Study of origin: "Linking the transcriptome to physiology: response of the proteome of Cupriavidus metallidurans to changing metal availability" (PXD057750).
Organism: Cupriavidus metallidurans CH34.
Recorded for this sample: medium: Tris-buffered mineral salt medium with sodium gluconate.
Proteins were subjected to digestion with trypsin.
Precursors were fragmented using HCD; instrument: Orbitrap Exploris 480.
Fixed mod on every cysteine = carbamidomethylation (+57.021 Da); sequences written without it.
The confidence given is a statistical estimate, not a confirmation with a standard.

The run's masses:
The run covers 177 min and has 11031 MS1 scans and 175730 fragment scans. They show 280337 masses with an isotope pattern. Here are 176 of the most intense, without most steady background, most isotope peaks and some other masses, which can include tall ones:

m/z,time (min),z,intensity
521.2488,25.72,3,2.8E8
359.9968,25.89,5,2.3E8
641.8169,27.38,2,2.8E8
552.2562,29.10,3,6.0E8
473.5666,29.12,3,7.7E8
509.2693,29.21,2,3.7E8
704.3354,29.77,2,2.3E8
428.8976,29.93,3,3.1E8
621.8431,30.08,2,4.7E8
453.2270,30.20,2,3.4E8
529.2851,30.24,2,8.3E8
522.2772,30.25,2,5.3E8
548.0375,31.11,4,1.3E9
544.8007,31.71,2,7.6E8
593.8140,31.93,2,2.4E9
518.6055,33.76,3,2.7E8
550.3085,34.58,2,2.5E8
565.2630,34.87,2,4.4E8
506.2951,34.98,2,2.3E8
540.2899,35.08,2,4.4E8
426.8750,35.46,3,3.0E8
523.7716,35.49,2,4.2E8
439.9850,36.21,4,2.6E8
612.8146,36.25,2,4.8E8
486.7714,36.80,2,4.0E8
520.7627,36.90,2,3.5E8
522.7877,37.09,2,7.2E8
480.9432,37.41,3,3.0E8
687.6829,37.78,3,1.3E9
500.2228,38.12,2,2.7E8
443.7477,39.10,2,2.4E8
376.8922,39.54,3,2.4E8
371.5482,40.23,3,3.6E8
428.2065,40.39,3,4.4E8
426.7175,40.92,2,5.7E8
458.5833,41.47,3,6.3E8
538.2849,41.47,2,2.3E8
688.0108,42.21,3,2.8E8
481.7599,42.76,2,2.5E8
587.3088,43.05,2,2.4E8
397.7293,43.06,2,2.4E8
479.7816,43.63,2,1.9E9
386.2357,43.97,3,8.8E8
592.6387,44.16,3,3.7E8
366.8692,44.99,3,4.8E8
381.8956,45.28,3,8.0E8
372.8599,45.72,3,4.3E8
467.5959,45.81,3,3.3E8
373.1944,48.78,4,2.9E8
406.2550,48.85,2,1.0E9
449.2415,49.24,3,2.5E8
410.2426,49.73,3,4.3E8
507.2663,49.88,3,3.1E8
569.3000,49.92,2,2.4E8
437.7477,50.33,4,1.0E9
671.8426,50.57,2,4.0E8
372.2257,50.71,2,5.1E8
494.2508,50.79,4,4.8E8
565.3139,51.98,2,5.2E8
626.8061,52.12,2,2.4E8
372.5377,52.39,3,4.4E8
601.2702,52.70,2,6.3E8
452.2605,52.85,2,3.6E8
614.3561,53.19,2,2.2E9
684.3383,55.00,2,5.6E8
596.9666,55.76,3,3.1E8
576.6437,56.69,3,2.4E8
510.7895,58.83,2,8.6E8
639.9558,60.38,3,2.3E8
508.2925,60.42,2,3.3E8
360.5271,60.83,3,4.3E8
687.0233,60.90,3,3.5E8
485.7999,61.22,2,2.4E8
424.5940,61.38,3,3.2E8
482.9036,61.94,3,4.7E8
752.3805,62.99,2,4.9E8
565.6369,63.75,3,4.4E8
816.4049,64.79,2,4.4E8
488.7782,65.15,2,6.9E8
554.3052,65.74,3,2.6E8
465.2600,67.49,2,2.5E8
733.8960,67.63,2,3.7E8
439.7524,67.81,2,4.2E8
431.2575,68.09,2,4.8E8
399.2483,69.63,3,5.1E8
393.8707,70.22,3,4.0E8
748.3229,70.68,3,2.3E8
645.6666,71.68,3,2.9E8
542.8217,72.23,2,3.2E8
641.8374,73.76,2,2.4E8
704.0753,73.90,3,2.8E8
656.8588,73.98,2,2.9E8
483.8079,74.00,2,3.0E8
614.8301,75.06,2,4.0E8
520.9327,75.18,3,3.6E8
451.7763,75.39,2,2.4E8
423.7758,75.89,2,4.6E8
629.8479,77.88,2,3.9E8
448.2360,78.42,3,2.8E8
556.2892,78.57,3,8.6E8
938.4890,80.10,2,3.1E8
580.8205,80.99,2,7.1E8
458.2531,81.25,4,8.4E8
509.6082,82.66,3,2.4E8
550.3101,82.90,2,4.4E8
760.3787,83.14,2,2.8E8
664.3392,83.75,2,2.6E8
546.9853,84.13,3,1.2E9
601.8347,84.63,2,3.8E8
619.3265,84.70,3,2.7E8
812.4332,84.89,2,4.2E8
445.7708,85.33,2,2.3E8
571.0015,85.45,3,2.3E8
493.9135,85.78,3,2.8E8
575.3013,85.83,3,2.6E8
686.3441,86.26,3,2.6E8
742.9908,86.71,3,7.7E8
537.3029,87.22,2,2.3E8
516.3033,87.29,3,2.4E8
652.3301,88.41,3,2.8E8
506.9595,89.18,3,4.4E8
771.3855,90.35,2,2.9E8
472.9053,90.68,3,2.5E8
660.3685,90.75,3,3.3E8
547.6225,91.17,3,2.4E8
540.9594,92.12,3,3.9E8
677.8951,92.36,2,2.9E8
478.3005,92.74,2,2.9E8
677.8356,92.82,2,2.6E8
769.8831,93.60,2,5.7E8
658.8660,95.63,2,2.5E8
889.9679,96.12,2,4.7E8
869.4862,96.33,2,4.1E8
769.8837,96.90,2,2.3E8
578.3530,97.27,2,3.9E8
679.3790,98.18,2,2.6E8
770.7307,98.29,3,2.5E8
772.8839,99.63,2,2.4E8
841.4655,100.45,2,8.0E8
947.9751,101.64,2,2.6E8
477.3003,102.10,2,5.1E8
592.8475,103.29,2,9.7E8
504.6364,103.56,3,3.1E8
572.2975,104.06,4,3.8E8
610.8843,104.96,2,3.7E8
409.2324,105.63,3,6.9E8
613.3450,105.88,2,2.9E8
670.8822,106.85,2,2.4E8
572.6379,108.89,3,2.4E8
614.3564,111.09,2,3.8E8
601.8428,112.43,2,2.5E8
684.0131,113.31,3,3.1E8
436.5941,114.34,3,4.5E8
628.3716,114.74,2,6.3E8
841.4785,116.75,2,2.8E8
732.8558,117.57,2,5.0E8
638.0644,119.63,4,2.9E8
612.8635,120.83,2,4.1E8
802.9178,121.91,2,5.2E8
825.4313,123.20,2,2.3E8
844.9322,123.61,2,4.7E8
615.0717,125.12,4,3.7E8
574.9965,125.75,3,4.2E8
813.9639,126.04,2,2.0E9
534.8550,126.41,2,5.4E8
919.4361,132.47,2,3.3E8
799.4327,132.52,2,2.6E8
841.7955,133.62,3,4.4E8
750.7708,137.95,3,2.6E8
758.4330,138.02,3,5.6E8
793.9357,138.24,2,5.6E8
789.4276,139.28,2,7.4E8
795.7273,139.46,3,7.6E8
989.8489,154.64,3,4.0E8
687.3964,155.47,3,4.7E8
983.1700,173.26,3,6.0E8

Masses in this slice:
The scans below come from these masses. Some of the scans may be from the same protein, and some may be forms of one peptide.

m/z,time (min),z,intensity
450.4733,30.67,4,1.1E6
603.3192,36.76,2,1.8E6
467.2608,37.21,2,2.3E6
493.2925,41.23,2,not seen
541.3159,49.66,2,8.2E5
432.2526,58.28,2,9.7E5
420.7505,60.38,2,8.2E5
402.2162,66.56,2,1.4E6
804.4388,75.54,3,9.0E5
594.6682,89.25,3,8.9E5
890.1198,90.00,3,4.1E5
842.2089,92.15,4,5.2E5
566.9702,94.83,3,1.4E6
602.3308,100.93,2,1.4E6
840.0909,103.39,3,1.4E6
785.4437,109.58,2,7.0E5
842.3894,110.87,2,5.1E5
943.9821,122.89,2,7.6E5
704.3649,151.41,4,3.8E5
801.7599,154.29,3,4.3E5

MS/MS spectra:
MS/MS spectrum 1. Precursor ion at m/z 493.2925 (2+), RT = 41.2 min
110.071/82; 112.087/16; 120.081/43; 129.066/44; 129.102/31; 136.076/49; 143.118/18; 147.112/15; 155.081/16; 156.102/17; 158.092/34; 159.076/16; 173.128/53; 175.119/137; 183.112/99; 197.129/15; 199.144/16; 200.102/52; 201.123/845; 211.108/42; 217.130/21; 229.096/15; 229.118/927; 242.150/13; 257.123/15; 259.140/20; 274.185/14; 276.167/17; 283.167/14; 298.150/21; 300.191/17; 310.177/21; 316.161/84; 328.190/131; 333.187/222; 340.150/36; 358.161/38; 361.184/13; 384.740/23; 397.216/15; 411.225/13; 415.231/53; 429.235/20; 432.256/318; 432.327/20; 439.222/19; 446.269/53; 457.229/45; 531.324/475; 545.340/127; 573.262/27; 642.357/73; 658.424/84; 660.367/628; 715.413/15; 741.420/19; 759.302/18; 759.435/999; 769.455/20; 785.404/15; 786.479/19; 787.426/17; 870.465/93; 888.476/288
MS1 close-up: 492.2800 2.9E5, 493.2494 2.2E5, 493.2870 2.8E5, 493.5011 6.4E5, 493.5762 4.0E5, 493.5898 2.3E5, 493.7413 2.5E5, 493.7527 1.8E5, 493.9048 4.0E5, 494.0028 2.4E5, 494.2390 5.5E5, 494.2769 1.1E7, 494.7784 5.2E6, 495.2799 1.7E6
Ions assigned: y1 +R at 175.12 | y3 +TG at 333.19 | y4 +I at 446.27 | y5 +V at 545.34 | y6 +I at 658.42 | y7 +Q at 786.48 | b2 +AG at 129.07 | b3 +A at 200.10 | y1-NH3 at 158.09 | y3-NH3 at 316.16 | y7-NH3 at 769.46 | y7-H2O 2+ at 384.74 | imm. R-NH3 at 112.09
Proposed sequence: AGAQIVITGR, 85% or something unlisted, 15%
Further peaks fit a co-eluting peptide: VEVEVVGTR [z=2] - b2 at 229.12 | y2 at 276.17 | y4 at 432.26 | b4 at 457.23 | y5 at 531.32 | y6 at 660.37 | y7 at 759.44 | y8 at 888.48

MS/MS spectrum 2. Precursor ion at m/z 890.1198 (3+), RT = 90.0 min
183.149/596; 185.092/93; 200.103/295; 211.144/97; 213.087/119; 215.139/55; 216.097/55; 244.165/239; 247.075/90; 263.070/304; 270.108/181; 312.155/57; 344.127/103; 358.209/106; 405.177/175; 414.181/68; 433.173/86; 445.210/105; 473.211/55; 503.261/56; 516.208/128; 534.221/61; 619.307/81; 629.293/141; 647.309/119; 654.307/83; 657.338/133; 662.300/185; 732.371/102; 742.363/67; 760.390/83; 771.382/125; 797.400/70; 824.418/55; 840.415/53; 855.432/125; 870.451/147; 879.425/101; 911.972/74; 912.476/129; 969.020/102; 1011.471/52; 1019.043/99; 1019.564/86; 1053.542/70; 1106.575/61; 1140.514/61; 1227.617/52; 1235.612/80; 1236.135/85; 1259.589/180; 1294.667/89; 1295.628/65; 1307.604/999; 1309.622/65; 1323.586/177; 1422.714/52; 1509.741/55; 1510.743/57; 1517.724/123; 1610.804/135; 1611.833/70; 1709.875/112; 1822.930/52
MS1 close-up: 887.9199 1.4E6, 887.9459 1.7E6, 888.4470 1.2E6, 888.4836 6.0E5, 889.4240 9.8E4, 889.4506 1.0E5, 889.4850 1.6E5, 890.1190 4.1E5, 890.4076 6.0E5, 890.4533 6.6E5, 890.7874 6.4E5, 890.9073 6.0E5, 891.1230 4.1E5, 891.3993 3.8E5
Ions assigned: y2 +PK at 244.17 | y3 +N at 358.21 | y6 +PAM at 657.34 | y7 +N at 771.38 | y8 +V at 870.45 | y10 +HV at 1106.58 | y12 +ST at 1294.67 | y13 +Q at 1422.71 | y14 +S at 1509.74 | y15 +T at 1610.80 | y16 +V at 1709.88 | y16 2+ at 855.43 | y17 +I at 1822.93 | y17 2+ at 911.97 | y19 2+ +TL at 1019.04 | b2 +AQ at 200.10 | internal PDG at 270.11 | internal NPAM at 414.18 | internal PDGY at 433.17 | internal PDGYT at 534.22 | y17 2+ iso1 at 912.48 | y14 iso1 at 1510.74
Proposed sequence: AQPDGYTLIVTSQSTHVVNPAMNPK, 99%

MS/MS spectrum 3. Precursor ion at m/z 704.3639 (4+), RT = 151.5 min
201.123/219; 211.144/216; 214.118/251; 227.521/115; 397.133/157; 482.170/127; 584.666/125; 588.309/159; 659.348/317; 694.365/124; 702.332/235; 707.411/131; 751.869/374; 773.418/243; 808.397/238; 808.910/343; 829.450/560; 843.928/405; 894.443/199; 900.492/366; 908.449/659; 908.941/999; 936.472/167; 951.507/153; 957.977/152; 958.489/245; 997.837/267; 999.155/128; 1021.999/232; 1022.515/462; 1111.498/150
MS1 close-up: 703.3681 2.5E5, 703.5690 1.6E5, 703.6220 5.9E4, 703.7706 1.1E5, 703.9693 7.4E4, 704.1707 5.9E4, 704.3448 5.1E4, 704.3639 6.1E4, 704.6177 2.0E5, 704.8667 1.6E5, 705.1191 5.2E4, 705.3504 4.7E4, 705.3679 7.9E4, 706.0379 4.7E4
Ions assigned: y5 at 588.31 | y6 +A at 659.35 | y8 +GL at 829.45 | y9 +A at 900.49 | b12 2+ at 702.33 | b13 2+ +V at 751.87 | b14 2+ +L at 808.40 | b15 2+ +A at 843.93 | b16 2+ +E at 908.45 | b17 2+ +V at 957.98 | b19 2+ +AG at 1022.00
Proposed sequence: TRGEEVSRPFEDVLAEVAGLAEQGVR, 90%

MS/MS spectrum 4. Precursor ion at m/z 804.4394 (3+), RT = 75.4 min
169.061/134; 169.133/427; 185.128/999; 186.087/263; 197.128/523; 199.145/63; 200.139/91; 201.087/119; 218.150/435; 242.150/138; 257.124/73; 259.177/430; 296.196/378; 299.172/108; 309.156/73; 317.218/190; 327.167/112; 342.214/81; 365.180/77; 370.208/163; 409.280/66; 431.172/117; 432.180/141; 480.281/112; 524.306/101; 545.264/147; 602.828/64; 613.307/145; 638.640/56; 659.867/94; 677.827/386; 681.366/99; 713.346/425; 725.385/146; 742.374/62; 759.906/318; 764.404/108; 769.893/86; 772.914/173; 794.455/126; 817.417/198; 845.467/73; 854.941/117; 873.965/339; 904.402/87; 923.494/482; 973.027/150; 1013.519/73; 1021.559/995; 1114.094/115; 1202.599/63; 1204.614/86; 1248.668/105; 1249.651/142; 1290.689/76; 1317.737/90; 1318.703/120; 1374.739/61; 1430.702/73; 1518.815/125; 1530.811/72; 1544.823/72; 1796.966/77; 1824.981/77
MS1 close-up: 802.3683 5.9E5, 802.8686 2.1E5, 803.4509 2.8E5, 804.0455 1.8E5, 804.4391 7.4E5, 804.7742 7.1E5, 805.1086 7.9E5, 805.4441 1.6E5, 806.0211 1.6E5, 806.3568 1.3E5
Ions assigned: y2 +AK at 218.15 | y3 +V at 317.22 | y4 +Y at 480.28 | y7 +GST at 725.39 | y14 at 1248.67 | y16 +NR at 1518.82 | y16 2+ at 759.91 | y17 2+ +D at 817.42 | y18 2+ +I at 873.97 | y19 2+ +V at 923.49 | y20 2+ +V at 973.03 | y21 2+ +P at 1021.56 | y23 2+ +GQ at 1114.09 | b2 +AI at 185.13 | b3 +G at 242.15 | b4 +Q at 370.21 | b13 at 1317.74 | y2-H2O at 200.14 | a4 at 342.21 | internal PV-CO at 169.13 | internal GQ at 186.09 | internal PV at 197.13 | internal VV at 199.15 | internal AGGA at 257.12 | internal PVV at 296.20 | internal IGQ at 299.17 | internal PVVI at 409.28 | internal PVVID at 524.31
Proposed sequence: AIGQPVVIDNRPGAGGAIGSTYVAK, 99%

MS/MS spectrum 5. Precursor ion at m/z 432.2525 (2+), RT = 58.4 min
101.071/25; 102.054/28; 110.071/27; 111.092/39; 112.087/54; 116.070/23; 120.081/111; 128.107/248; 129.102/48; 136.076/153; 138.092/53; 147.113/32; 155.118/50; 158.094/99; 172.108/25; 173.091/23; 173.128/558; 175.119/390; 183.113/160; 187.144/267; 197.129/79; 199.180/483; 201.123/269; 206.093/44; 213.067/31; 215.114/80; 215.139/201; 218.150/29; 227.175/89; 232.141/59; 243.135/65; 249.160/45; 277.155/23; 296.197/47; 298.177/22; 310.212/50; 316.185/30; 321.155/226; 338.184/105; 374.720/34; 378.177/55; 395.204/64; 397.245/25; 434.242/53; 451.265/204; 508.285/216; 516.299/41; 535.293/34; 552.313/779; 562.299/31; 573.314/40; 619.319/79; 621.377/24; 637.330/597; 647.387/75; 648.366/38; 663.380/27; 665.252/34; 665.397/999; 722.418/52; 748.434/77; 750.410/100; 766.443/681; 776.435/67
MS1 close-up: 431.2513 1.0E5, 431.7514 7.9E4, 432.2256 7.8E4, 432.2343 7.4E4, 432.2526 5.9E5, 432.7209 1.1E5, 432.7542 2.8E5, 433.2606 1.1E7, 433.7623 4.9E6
Ions assigned: y1 +R at 175.12 | y2 +G at 232.14 | y3 +Y at 395.20 | y4 +L at 508.29 | y5 +E at 637.33 | y6 +I at 750.41 | b2 +LI at 227.18 | y1-NH3 at 158.09 | y2-NH3 at 215.11 | y3-NH3 at 378.18 | y5-H2O at 619.32 | a2 at 199.18 | imm. E at 102.05 | imm. R-NH3 at 112.09 | imm. Y at 136.08
Proposed sequence: LIELYGR, 99%

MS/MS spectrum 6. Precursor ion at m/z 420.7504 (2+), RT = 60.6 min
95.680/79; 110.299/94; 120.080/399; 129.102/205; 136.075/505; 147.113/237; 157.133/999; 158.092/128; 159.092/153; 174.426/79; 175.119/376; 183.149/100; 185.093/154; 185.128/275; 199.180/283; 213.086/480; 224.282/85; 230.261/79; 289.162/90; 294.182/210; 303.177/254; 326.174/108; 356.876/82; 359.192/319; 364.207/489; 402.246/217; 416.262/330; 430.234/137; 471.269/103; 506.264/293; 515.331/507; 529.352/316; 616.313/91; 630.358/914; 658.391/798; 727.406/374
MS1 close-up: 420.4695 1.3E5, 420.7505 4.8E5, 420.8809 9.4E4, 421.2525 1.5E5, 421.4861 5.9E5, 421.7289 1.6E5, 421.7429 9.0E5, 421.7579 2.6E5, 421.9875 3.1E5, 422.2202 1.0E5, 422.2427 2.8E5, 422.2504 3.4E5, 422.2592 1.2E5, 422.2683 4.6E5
Ions assigned: y1 +R at 175.12 | y2 +N at 289.16 | y3 +I at 402.25 | y4 +L at 515.33 | y5 +D at 630.36 | y6 +P at 727.41 | y6 2+ at 364.21 | b3 +LPD at 326.17 | y1-NH3 at 158.09 | a2 at 183.15
Proposed sequence: LPDLINR, 99%

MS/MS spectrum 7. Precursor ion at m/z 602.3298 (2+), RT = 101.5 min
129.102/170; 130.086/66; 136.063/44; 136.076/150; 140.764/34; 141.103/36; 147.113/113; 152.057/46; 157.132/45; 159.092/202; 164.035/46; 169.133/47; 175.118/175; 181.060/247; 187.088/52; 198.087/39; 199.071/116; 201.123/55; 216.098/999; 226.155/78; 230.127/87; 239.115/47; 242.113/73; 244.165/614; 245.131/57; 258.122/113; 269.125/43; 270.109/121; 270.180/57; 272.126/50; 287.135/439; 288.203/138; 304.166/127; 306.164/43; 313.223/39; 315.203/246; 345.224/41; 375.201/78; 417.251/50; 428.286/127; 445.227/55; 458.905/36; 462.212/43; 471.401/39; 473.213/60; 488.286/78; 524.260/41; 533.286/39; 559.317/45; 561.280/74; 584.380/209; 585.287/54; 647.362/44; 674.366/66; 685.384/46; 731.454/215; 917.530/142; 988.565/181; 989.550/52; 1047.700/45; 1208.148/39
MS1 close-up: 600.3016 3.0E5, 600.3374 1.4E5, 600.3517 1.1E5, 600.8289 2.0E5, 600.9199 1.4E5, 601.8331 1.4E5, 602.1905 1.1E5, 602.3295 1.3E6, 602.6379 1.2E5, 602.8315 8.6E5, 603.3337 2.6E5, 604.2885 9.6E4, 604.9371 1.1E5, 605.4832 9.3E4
Ions assigned: y1 +K at 147.11 | y2 +P at 244.17 | y3 +A at 315.20 | y4 +L at 428.29 | y6 +GV at 584.38 | y7 +F at 731.45 | y8 +W at 917.53 | y9 +A at 988.57 | b2 +SQ at 216.10 | b3 +A at 287.14 | b4 +W at 473.21 | y1-H2O at 129.10 | y1-NH3 at 130.09 | y2-H2O at 226.16 | b2-H2O at 198.09 | b2-NH3 at 199.07 | b3-H2O at 269.13 | b3-NH3 at 270.11 | internal AW-CO at 230.13 | internal AW at 258.12 | internal GVL at 270.18 | internal FGV at 304.17 | internal FGVL at 417.25 | internal AWFG at 462.21 | imm. W at 159.09
Proposed sequence: SQAWFGVLAPK, 99%

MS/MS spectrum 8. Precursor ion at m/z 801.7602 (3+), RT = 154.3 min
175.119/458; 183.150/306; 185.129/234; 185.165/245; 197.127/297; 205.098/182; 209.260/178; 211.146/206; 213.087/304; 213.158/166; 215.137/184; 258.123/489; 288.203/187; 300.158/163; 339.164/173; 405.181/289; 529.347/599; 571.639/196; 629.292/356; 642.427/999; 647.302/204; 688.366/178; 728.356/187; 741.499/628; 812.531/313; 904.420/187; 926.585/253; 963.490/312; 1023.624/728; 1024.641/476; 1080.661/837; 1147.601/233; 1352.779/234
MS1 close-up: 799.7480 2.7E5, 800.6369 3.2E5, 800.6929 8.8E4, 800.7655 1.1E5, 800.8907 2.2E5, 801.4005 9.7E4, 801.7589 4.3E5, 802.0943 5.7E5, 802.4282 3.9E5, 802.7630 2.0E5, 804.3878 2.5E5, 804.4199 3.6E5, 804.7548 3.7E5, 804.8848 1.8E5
Ions assigned: y1 +R at 175.12 | y2 +L at 288.20 | y4 +QL at 529.35 | y5 +I at 642.43 | y6 +V at 741.50 | y7 +A at 812.53 | y8 +N at 926.59 | y9 +P at 1023.62 | y10 +G at 1080.66 | y13 +GNT at 1352.78 | internal LV-CO at 185.17 | internal TL-H2O at 197.13 | internal FG at 205.10 | internal PD at 213.09 | internal LV at 213.16 | internal TL at 215.14 | internal PDGYTL at 647.30
Proposed sequence: SAPDGYTLVFGNTGPNAVIQLLR, 90%

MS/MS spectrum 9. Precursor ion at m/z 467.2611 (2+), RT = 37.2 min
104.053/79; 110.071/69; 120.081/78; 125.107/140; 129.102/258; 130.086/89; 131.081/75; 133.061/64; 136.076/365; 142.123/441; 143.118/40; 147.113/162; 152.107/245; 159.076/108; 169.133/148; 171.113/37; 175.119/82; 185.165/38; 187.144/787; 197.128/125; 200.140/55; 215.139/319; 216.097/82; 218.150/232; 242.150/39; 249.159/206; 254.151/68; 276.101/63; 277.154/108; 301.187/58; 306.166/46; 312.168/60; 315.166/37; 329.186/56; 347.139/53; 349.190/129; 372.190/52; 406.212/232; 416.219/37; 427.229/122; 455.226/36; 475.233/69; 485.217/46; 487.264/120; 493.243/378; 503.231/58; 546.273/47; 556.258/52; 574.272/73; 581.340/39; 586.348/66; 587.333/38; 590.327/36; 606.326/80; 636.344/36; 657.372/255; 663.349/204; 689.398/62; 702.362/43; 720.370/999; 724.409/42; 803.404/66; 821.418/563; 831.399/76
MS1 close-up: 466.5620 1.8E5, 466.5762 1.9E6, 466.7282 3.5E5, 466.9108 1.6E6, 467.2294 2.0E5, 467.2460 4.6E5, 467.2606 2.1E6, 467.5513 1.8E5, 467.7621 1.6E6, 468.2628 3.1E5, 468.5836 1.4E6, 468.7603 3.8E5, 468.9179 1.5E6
Ions assigned: y1 +R at 175.12 | y4 +SPG at 416.22 | y5 +A at 487.26 | y7 +AV at 657.37 | y7 2+ at 329.19 | b2 +YL at 277.15 | y3-NH3 at 312.17 | a2 at 249.16 | imm. Y at 136.08
Proposed sequence: YLAVASPGR, 35% or something unlisted, 65%

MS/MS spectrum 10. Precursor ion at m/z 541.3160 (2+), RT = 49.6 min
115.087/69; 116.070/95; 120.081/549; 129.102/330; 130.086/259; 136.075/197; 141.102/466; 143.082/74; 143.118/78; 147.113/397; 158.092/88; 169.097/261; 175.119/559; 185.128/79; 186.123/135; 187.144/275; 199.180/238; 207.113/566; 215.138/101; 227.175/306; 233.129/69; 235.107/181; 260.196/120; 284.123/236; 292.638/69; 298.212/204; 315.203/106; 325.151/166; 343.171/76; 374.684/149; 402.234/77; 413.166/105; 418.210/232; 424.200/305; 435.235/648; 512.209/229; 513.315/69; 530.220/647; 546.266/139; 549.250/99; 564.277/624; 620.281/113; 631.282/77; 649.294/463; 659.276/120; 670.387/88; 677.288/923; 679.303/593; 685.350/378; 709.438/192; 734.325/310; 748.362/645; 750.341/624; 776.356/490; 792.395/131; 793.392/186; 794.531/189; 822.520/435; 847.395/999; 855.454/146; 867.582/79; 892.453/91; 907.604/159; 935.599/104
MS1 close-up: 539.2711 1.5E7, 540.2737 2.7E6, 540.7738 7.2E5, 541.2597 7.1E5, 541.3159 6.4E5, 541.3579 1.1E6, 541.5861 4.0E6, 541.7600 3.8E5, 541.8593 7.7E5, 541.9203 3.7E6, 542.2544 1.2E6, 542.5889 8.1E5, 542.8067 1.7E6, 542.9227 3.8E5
Ions assigned: y1 +K at 147.11 | y3 +PA at 315.20 | y4 +S at 402.23 | y7 +PAD at 685.35 | y9 +AV at 855.45 | b2 +IL at 227.18 | b3 +A at 298.21 | y1-H2O at 129.10 | y1-NH3 at 130.09 | a2 at 199.18
Proposed sequence: ILAVPADSPAK, 90%

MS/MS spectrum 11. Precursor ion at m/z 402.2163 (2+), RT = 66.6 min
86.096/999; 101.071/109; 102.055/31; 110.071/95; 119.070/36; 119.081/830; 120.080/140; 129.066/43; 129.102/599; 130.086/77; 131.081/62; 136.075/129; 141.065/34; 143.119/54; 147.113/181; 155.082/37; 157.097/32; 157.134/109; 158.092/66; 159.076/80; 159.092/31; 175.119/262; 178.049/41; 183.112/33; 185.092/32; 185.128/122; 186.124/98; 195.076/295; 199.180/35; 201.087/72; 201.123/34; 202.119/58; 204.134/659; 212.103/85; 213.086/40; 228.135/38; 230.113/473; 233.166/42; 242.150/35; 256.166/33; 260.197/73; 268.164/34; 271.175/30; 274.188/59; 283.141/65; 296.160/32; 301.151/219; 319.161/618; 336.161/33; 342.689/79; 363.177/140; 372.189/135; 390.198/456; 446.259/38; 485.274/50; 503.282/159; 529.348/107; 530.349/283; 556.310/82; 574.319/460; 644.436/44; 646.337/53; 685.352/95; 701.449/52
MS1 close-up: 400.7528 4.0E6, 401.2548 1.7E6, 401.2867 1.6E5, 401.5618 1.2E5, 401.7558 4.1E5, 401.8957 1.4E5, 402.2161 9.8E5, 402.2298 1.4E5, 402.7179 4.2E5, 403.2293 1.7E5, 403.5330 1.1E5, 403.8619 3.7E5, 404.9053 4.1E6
Ions assigned: y1 +K at 147.11 | y2 +G at 204.13 | y4 +GE at 390.20 | y5 +L at 503.28 | b3 +NSV at 301.15 | y1-H2O at 129.10 | y1-NH3 at 130.09 | y2-H2O at 186.12 | y4-H2O at 372.19 | y5-H2O at 485.27 | b3-H2O at 283.14 | imm. L/I at 86.10 | imm. E at 102.06
Proposed sequence: NSVLGEGK, 60% or something unlisted, 40%

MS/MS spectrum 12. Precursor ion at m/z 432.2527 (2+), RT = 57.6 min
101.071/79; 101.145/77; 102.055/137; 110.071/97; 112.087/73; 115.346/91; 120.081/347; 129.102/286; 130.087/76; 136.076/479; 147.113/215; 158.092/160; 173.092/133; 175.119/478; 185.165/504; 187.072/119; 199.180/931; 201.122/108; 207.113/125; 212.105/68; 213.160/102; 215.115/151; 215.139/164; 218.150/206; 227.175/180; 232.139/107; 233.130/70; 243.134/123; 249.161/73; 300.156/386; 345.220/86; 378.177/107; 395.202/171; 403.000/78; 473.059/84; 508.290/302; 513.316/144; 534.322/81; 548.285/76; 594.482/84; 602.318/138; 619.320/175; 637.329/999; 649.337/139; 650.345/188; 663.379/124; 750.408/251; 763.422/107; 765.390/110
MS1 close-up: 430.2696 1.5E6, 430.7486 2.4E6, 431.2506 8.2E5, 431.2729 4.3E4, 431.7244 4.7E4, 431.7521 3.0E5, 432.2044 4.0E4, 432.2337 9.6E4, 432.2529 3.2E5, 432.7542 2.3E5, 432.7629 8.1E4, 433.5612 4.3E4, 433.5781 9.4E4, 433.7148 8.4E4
The same precursor as scan 5. The peaks in common include that scan's b2, y1, y2, y3, y4, y5 and y6.
Ions assigned: y1 +R at 175.12 | y2 +G at 232.14 | y3 +Y at 395.20 | y4 +L at 508.29 | y5 +E at 637.33 | y6 +I at 750.41 | b2 +LI at 227.18 | y1-NH3 at 158.09 | y2-NH3 at 215.12 | y3-NH3 at 378.18 | y5-H2O at 619.32 | a2 at 199.18 | internal IE-CO at 215.14 | internal IE at 243.13 | imm. E at 102.06 | imm. R-NH3 at 112.09 | imm. Y at 136.08
Proposed sequence: LIELYGR, 99%

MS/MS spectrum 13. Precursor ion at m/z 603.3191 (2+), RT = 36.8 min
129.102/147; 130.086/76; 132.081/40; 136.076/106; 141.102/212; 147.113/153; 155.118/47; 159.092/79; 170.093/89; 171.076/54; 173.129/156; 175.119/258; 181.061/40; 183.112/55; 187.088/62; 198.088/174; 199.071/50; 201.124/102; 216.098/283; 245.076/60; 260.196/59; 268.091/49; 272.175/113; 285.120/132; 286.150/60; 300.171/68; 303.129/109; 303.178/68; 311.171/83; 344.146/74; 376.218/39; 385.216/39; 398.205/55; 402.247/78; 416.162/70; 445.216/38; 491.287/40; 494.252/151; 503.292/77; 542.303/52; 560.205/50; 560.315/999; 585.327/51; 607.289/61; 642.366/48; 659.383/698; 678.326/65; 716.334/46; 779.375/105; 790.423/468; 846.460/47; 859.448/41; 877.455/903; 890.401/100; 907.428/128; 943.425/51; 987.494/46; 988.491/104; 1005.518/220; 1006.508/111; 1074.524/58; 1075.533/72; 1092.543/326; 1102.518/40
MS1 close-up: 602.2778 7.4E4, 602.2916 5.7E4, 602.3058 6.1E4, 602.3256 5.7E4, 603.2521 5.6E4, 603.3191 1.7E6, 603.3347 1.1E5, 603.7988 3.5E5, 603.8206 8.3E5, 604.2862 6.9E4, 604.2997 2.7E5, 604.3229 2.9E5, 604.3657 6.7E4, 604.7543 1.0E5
Ions assigned: y1 +R at 175.12 | y2 +Q at 303.18 | y3 +V at 402.25 | y4 +T at 503.29 | y5 +G at 560.32 | y6 +V at 659.38 | y7 +M at 790.42 | y8 +S at 877.46 | y9 +Q at 1005.52 | y10 +S at 1092.54 | b2 +IS at 201.12 | y2-NH3 at 286.15 | y3-NH3 at 385.22 | y5-H2O at 542.30 | y8-H2O at 859.45 | y9-H2O at 987.49 | y9-NH3 at 988.49 | y9-H2O 2+ at 494.25 | b2-H2O at 183.11 | b3-H2O at 311.17 | b4-H2O at 398.21 | a2 at 173.13 | internal SQ-H2O at 198.09 | internal SQ at 216.10 | internal SQS-H2O at 285.12 | internal SQS at 303.13
Proposed sequence: ISQSMVGTVQR, 99%

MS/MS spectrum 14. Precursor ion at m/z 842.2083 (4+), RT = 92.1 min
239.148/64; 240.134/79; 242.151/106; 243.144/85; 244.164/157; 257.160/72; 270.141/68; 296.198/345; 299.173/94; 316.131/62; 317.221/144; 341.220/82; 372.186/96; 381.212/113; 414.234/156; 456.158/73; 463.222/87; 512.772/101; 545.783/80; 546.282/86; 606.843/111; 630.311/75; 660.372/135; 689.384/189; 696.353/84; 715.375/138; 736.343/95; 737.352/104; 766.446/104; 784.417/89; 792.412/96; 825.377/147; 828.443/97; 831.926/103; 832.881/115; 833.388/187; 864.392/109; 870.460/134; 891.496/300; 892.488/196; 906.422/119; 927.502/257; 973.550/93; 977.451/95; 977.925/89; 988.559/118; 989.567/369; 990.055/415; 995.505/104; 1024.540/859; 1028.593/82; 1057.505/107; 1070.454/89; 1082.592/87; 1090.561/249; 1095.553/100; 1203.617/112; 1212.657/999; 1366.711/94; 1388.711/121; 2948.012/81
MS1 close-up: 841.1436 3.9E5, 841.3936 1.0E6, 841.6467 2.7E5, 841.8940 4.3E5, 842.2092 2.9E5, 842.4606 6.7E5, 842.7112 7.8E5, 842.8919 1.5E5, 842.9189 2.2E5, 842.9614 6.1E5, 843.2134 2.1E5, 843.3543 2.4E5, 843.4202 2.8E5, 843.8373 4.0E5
Ions assigned: y3 +VAK at 317.22 | y7 at 689.38 | y14 at 1212.66 | y14 2+ at 606.84 | y17 2+ +ENK at 792.41 | y19 2+ +VV at 891.50 | y21 2+ +PV at 989.57 | b8 at 927.50 | b9 +Y at 1090.56 | b9 2+ at 545.78 | b12 +LGQ at 1388.71 | y5-H2O 2+ at 257.16 | b14-NH3 2+ at 784.42 | internal GAI at 242.15 | internal PVV at 296.20 | internal LGQ at 299.17 | internal PMS at 316.13 | internal ENK at 372.19 | internal EYLG at 463.22 | b9 2+ iso1 at 546.28
Proposed sequence: IIQKPMSEYLGQPVVVENKPGAGGAIGTDVVAK, 90%

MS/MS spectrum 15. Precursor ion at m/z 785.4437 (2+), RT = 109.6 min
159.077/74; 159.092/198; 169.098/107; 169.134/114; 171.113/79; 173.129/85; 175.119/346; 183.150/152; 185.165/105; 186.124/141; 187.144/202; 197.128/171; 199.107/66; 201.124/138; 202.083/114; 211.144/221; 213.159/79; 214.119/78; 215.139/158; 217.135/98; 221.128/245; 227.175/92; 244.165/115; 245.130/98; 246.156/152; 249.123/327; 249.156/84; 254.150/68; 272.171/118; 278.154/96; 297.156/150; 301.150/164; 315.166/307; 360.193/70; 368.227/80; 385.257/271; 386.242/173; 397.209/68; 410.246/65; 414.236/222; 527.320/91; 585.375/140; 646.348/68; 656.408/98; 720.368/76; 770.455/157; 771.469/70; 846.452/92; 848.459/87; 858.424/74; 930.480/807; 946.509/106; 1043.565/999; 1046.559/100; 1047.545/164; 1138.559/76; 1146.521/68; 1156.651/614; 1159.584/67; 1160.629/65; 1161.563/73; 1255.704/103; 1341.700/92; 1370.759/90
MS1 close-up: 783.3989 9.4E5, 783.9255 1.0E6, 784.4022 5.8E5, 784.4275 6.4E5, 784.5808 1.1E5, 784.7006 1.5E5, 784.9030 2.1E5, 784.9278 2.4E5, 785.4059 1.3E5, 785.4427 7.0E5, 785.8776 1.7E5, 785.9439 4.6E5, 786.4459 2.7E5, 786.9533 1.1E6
Ions assigned: y1 +R at 175.12 | y3 +PI at 385.26 | y5 +SL at 585.38 | y6 +A at 656.41 | y7 +N at 770.46 | y8 +C at 930.48 | y9 +L at 1043.57 | y10 +L at 1156.65 | y11 +V at 1255.70 | b2 +LS at 201.12 | b3 +N at 315.17 | b4 +V at 414.24 | b5 +L at 527.32 | y3-NH3 at 368.23 | b3-H2O at 297.16 | b4-NH3 at 397.21 | a2 at 173.13 | a4 at 386.24 | internal AS at 159.08 | internal LP-CO at 183.15 | internal VL-CO at 185.17 | internal NV-CO at 186.12 | internal SN at 202.08 | internal LP at 211.14 | internal VL at 213.16 | internal NV at 214.12 | internal LL at 227.18 | internal SNV at 301.15
Proposed sequence: LSNVLLCNASLPIR, 99%

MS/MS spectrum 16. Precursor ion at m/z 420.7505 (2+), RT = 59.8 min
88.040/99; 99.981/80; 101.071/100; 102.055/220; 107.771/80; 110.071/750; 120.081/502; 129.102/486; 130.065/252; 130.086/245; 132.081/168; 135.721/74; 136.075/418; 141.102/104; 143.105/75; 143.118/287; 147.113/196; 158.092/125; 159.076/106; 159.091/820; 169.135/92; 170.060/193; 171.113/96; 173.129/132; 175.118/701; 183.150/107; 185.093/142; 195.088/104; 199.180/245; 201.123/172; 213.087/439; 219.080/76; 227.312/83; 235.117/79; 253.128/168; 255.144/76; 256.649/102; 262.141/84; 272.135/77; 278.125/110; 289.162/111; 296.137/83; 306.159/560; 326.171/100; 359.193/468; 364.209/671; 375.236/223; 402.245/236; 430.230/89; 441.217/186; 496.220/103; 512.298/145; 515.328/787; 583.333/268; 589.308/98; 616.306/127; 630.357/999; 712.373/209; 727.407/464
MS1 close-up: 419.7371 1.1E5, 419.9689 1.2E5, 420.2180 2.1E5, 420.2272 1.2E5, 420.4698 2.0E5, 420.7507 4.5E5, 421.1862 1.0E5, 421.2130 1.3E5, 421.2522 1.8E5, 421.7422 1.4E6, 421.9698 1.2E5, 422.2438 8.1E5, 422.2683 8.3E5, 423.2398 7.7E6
Same precursor as scan 6. Recurring here: scan 6's b3, y1, y2, y3, y4, y5, y6 and y6 2+.
Ions assigned: y1 +R at 175.12 | y2 +N at 289.16 | y3 +I at 402.25 | y4 +L at 515.33 | y5 +D at 630.36 | y6 +P at 727.41 | y6 2+ at 364.21 | b3 +LPD at 326.17 | y1-NH3 at 158.09 | y2-NH3 at 272.14 | a2 at 183.15 | imm. D at 88.04
Proposed sequence: LPDLINR, 99%

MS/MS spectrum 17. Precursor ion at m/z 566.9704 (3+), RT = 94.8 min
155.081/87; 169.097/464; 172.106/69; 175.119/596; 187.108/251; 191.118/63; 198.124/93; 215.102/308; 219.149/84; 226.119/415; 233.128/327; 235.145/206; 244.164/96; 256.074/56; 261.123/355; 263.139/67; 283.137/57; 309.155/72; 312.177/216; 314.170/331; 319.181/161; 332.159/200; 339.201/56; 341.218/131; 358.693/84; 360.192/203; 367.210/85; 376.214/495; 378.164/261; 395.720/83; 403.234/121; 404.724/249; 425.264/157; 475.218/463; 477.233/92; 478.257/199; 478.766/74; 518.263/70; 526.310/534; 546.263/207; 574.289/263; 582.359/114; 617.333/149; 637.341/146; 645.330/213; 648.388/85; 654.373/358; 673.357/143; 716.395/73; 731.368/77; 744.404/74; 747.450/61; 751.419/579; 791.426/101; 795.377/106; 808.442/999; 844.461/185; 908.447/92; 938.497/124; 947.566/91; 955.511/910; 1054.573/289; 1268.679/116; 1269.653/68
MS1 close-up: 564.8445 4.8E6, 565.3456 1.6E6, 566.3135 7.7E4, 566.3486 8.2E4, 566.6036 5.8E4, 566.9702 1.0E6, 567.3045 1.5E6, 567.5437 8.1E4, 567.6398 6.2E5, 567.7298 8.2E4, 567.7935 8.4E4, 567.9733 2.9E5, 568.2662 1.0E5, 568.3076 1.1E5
Ions assigned: y1 +R at 175.12 | y2 +H at 312.18 | y3 +L at 425.26 | y4 +T at 526.31 | y5 +Q at 654.37 | y6 +P at 751.42 | y6 2+ at 376.21 | y7 +G at 808.44 | y7 2+ at 404.72 | y8 +F at 955.51 | y8 2+ at 478.26 | y9 +V at 1054.57 | y11 +DV at 1268.68 | b2 +AP at 169.10 | b3 +Y at 332.16 | b5 +VD at 546.26 | b6 +V at 645.33 | b7 +V at 744.40 | y5-NH3 at 637.34 | y5-NH3 2+ at 319.18 | y6-H2O 2+ at 367.21 | y7-NH3 at 791.43 | y7-H2O 2+ at 395.72 | y8-NH3 at 938.50 | a5 at 518.26 | a6 at 617.33 | a7 at 716.40 | internal GP at 155.08 | internal VD-CO at 187.11 | internal PQ-CO at 198.12 | internal VD at 215.10 | internal PQ at 226.12 | internal PY-CO at 233.13 | internal YV-CO at 235.15 | internal PY at 261.12 | internal YV at 263.14 | internal VDV at 314.17 | internal PYV at 360.19 | internal YVD at 378.16 | internal VVFG at 403.23 | internal PYVD at 475.22 | internal YVDV at 477.23 | internal PYVDV at 574.29 | internal PYVDVV at 673.36
Proposed sequence: APYVDVVFGPQTLHR, 99%

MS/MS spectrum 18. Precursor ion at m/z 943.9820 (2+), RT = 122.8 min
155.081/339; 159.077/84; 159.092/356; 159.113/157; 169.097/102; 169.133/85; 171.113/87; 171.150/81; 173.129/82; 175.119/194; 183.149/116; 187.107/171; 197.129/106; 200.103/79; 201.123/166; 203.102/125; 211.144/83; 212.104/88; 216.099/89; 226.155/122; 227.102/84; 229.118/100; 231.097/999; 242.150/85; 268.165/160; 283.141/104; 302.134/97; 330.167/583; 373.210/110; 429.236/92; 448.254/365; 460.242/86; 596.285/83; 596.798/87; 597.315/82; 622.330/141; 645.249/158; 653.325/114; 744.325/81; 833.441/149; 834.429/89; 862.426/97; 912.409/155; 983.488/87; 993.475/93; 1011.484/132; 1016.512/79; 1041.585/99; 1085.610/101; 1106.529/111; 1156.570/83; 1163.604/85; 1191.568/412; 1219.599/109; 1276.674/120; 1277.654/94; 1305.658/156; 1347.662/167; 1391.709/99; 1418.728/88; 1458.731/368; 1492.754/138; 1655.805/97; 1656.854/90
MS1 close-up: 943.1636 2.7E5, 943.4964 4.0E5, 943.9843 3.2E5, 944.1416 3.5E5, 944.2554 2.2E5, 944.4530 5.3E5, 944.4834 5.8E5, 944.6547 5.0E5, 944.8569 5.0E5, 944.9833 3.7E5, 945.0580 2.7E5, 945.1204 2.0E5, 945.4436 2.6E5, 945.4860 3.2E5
Ions assigned: y4 at 448.25 | y8 at 862.43 | y9 +M at 993.48 | y11 +PT at 1191.57 | y11 2+ at 596.29 | y14 +PGL at 1458.73 | y16 +VV at 1656.85 | b2 +TE at 231.10 | b3 +V at 330.17 | b4 +V at 429.24 | a2 at 203.10 | internal PGL at 268.17
Proposed sequence: TEVVPGLPTMAEDVPGFK, 90%

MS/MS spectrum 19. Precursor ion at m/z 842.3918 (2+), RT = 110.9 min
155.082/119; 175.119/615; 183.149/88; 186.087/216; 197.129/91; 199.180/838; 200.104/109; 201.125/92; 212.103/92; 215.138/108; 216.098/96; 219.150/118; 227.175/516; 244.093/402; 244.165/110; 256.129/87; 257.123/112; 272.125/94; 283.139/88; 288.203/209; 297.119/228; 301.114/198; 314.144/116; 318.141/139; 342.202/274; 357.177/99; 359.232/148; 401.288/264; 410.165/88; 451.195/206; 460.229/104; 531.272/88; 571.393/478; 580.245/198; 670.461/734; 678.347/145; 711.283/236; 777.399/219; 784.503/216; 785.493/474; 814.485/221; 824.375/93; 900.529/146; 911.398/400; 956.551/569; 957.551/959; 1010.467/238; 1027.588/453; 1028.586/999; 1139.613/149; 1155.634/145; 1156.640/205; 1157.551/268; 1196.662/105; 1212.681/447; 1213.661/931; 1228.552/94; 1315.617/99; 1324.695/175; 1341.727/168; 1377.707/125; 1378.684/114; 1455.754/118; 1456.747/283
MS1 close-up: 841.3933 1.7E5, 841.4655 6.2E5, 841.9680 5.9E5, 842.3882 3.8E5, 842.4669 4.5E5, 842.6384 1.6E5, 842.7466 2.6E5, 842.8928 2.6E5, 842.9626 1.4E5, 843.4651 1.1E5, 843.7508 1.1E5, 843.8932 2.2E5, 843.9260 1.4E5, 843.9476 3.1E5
Ions assigned: y4 at 451.20 | y5 +E at 580.25 | y6 +M at 711.28 | y7 +I at 824.38 | y8 +S at 911.40 | y9 +V at 1010.47 | y10 +F at 1157.55 | y11 +A at 1228.55 | y12 +S at 1315.62 | b3 +VDG at 272.13
Proposed sequence: VDGPSAFVSIMEGCSK, 90%
Further peaks fit a co-eluting peptide: LLDQGQAGDNVGLLLR [z=2] - y1 at 175.12 | b2 at 227.18 | y2 at 288.20 | b3 at 342.20 | y3 at 401.29 | y5 at 571.39 | y6 at 670.46 | y7 at 784.50 | y9 at 956.55 | y10 at 1027.59 | y12 at 1212.68 | y14 at 1455.75

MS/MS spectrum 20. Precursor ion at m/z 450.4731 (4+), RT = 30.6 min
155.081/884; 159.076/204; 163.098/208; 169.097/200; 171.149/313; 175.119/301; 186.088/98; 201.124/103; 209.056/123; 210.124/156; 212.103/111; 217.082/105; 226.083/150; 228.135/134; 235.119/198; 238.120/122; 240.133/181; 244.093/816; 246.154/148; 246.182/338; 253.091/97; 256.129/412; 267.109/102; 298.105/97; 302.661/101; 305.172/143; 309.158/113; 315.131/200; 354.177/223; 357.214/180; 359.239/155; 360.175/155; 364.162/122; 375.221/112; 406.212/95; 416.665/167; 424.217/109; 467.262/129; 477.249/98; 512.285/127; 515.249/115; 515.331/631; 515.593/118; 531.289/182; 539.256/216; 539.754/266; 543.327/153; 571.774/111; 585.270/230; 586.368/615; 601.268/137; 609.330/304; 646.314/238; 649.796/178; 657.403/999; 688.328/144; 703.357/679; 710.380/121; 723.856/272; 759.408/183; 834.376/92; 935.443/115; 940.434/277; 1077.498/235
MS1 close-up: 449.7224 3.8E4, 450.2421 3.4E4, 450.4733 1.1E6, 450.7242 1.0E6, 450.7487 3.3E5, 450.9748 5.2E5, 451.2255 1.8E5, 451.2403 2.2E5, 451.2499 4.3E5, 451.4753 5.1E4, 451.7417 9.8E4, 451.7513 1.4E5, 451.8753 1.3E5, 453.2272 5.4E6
Ions assigned: y2 +VK at 246.18 | y3 +E at 375.22 | y4 +H at 512.29 | y5 +P at 609.33 | y5 2+ at 305.17 | y6 +T at 710.38 | y8 +DD at 940.43 | y9 +H at 1077.50 | y9 2+ at 539.26 | y12 2+ +ANL at 688.33 | y13 2+ +A at 723.86 | y14 3+ +P at 515.25 | b2 +PG at 155.08 | b3 +T at 256.13 | b5 +PA at 424.22 | y3-H2O at 357.21 | b3-H2O at 238.12 | b5-H2O at 406.21 | b6-H2O at 477.25 | a3 at 228.14 | internal PAA at 240.13 | internal PAAN at 354.18 | internal PHE at 364.16 | internal PAANL at 467.26 | y9 2+ iso1 at 539.75
Proposed sequence: PGTPAANLHDDTPHEVK, 99%

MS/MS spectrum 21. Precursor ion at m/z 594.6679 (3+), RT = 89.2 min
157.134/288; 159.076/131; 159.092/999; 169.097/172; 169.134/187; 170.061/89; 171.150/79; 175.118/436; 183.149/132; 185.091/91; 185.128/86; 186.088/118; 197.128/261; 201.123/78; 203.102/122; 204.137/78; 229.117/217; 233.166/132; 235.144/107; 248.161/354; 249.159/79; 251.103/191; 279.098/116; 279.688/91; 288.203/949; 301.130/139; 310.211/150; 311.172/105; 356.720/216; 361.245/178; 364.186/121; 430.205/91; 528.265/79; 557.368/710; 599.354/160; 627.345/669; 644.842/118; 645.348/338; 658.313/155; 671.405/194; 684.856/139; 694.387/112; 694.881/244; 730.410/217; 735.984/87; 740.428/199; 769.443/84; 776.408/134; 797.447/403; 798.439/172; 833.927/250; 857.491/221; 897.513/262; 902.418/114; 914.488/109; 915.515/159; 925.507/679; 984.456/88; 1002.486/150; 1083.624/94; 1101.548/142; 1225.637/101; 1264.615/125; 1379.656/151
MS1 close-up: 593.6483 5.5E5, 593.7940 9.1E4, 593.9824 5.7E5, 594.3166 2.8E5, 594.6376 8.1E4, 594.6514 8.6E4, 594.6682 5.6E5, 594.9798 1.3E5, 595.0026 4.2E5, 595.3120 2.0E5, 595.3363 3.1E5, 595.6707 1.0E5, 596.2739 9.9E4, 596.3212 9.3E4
Ions assigned: y2 +TK at 248.16 | y3 +I at 361.25 | y5 +PV at 557.37 | y6 +N at 671.41 | y7 +W at 857.49 | b5 at 627.35 | b6 +I at 740.43 | b7 +G at 797.45 | b8 +Q at 925.51 | b10 +WN at 1225.64 | a5 at 599.35 | a8 at 897.51 | internal PVI at 310.21 | internal NPV at 311.17 | imm. W at 159.09
Proposed sequence: LIRDEIGQWNPVITK, 99%

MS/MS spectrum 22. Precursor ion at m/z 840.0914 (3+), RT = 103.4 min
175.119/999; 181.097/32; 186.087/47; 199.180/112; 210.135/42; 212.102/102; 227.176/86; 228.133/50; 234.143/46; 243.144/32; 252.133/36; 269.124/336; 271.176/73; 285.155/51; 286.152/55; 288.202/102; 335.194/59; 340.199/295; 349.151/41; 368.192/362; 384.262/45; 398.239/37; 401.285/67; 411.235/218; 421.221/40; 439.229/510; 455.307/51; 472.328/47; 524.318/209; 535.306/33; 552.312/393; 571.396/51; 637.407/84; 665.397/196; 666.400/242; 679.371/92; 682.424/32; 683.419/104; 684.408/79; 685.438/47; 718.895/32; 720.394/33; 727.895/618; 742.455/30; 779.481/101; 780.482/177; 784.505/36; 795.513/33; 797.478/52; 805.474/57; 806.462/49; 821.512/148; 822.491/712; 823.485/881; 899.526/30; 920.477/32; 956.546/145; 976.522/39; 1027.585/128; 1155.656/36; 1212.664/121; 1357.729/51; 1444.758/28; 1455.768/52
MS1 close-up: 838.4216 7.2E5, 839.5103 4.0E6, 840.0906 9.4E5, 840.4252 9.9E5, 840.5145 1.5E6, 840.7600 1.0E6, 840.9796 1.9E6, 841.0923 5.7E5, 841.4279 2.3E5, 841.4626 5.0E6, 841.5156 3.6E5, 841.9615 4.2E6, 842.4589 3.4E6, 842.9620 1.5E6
Ions assigned: y6 at 720.39 | y14 at 1444.76 | b2 +AN at 186.09
Proposed sequence: ANPTALNYASAGTGSVSHVSMELLK, 60% or something unlisted, 40%

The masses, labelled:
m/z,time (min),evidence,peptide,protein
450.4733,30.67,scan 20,PGTPAANLHDDTPHEVK,miaB
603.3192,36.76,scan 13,ISQSMVGTVQR,miaB
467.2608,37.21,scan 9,YLAVASPGR (only a guess),"bug, if the peptide is right"
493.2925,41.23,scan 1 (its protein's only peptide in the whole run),AGAQIVITGR,Acyclic terpene utilisation N-terminal domain-containing protein (Q1LEF4) (rests on one peptide)
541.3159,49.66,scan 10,ILAVPADSPAK,bug
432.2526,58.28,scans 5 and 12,LIELYGR,miaB
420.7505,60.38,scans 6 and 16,LPDLINR,miaB
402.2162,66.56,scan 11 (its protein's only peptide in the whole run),NSVLGEGK (uncertain),"livG9, if the peptide is right (rests on one peptide)"
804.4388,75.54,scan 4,AIGQPVVIDNRPGAGGAIGSTYVAK,bug
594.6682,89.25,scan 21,LIRDEIGQWNPVITK,bug
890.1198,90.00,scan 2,AQPDGYTLIVTSQSTHVVNPAMNPK,bug
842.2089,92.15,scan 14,IIQKPMSEYLGQPVVVENKPGAGGAIGTDVVAK,bug
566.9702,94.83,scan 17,APYVDVVFGPQTLHR,miaB
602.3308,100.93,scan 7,SQAWFGVLAPK,bug
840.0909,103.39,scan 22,ANPTALNYASAGTGSVSHVSMELLK (uncertain),"bug, if the peptide is right"
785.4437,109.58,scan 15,LSNVLLCNASLPIR,bug
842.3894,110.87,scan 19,VDGPSAFVSIMEGCSK,miaB
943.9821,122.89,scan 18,TEVVPGLPTMAEDVPGFK,bug
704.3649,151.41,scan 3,TRGEEVSRPFEDVLAEVAGLAEQGVR,miaB
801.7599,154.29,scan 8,SAPDGYTLVFGNTGPNAVIQLLR,bug

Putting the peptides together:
- Scans 2, 4 and 15: 3 peptides of Extra-cytoplasmic solute receptor Bug family (bug, Q1LCP6). These scans cover residues 80-129 and 147-160 of its 347 residues. Scan 22 may belong here too.
- Scans 3, 5, 6, 12, 13, 16, 17, 19 and 20: 7 peptides of tRNA-2-methylthio-N(6)-dimethylallyladenosine synthase (miaB, Q1LR87). These scans cover residues 95-116, 143-158, 168-193, 248-254, 342-358 and 376-386 of its 450 residues.
- Scans 7, 8, 10, 14, 18 and 21: 6 peptides of Extra-cytoplasmatic solute receptor (bug, Q1LBR6). These scans cover residues 51-106, 128-138, 230-258 and 303-317 of its 322 residues. Scan 9 may belong here too.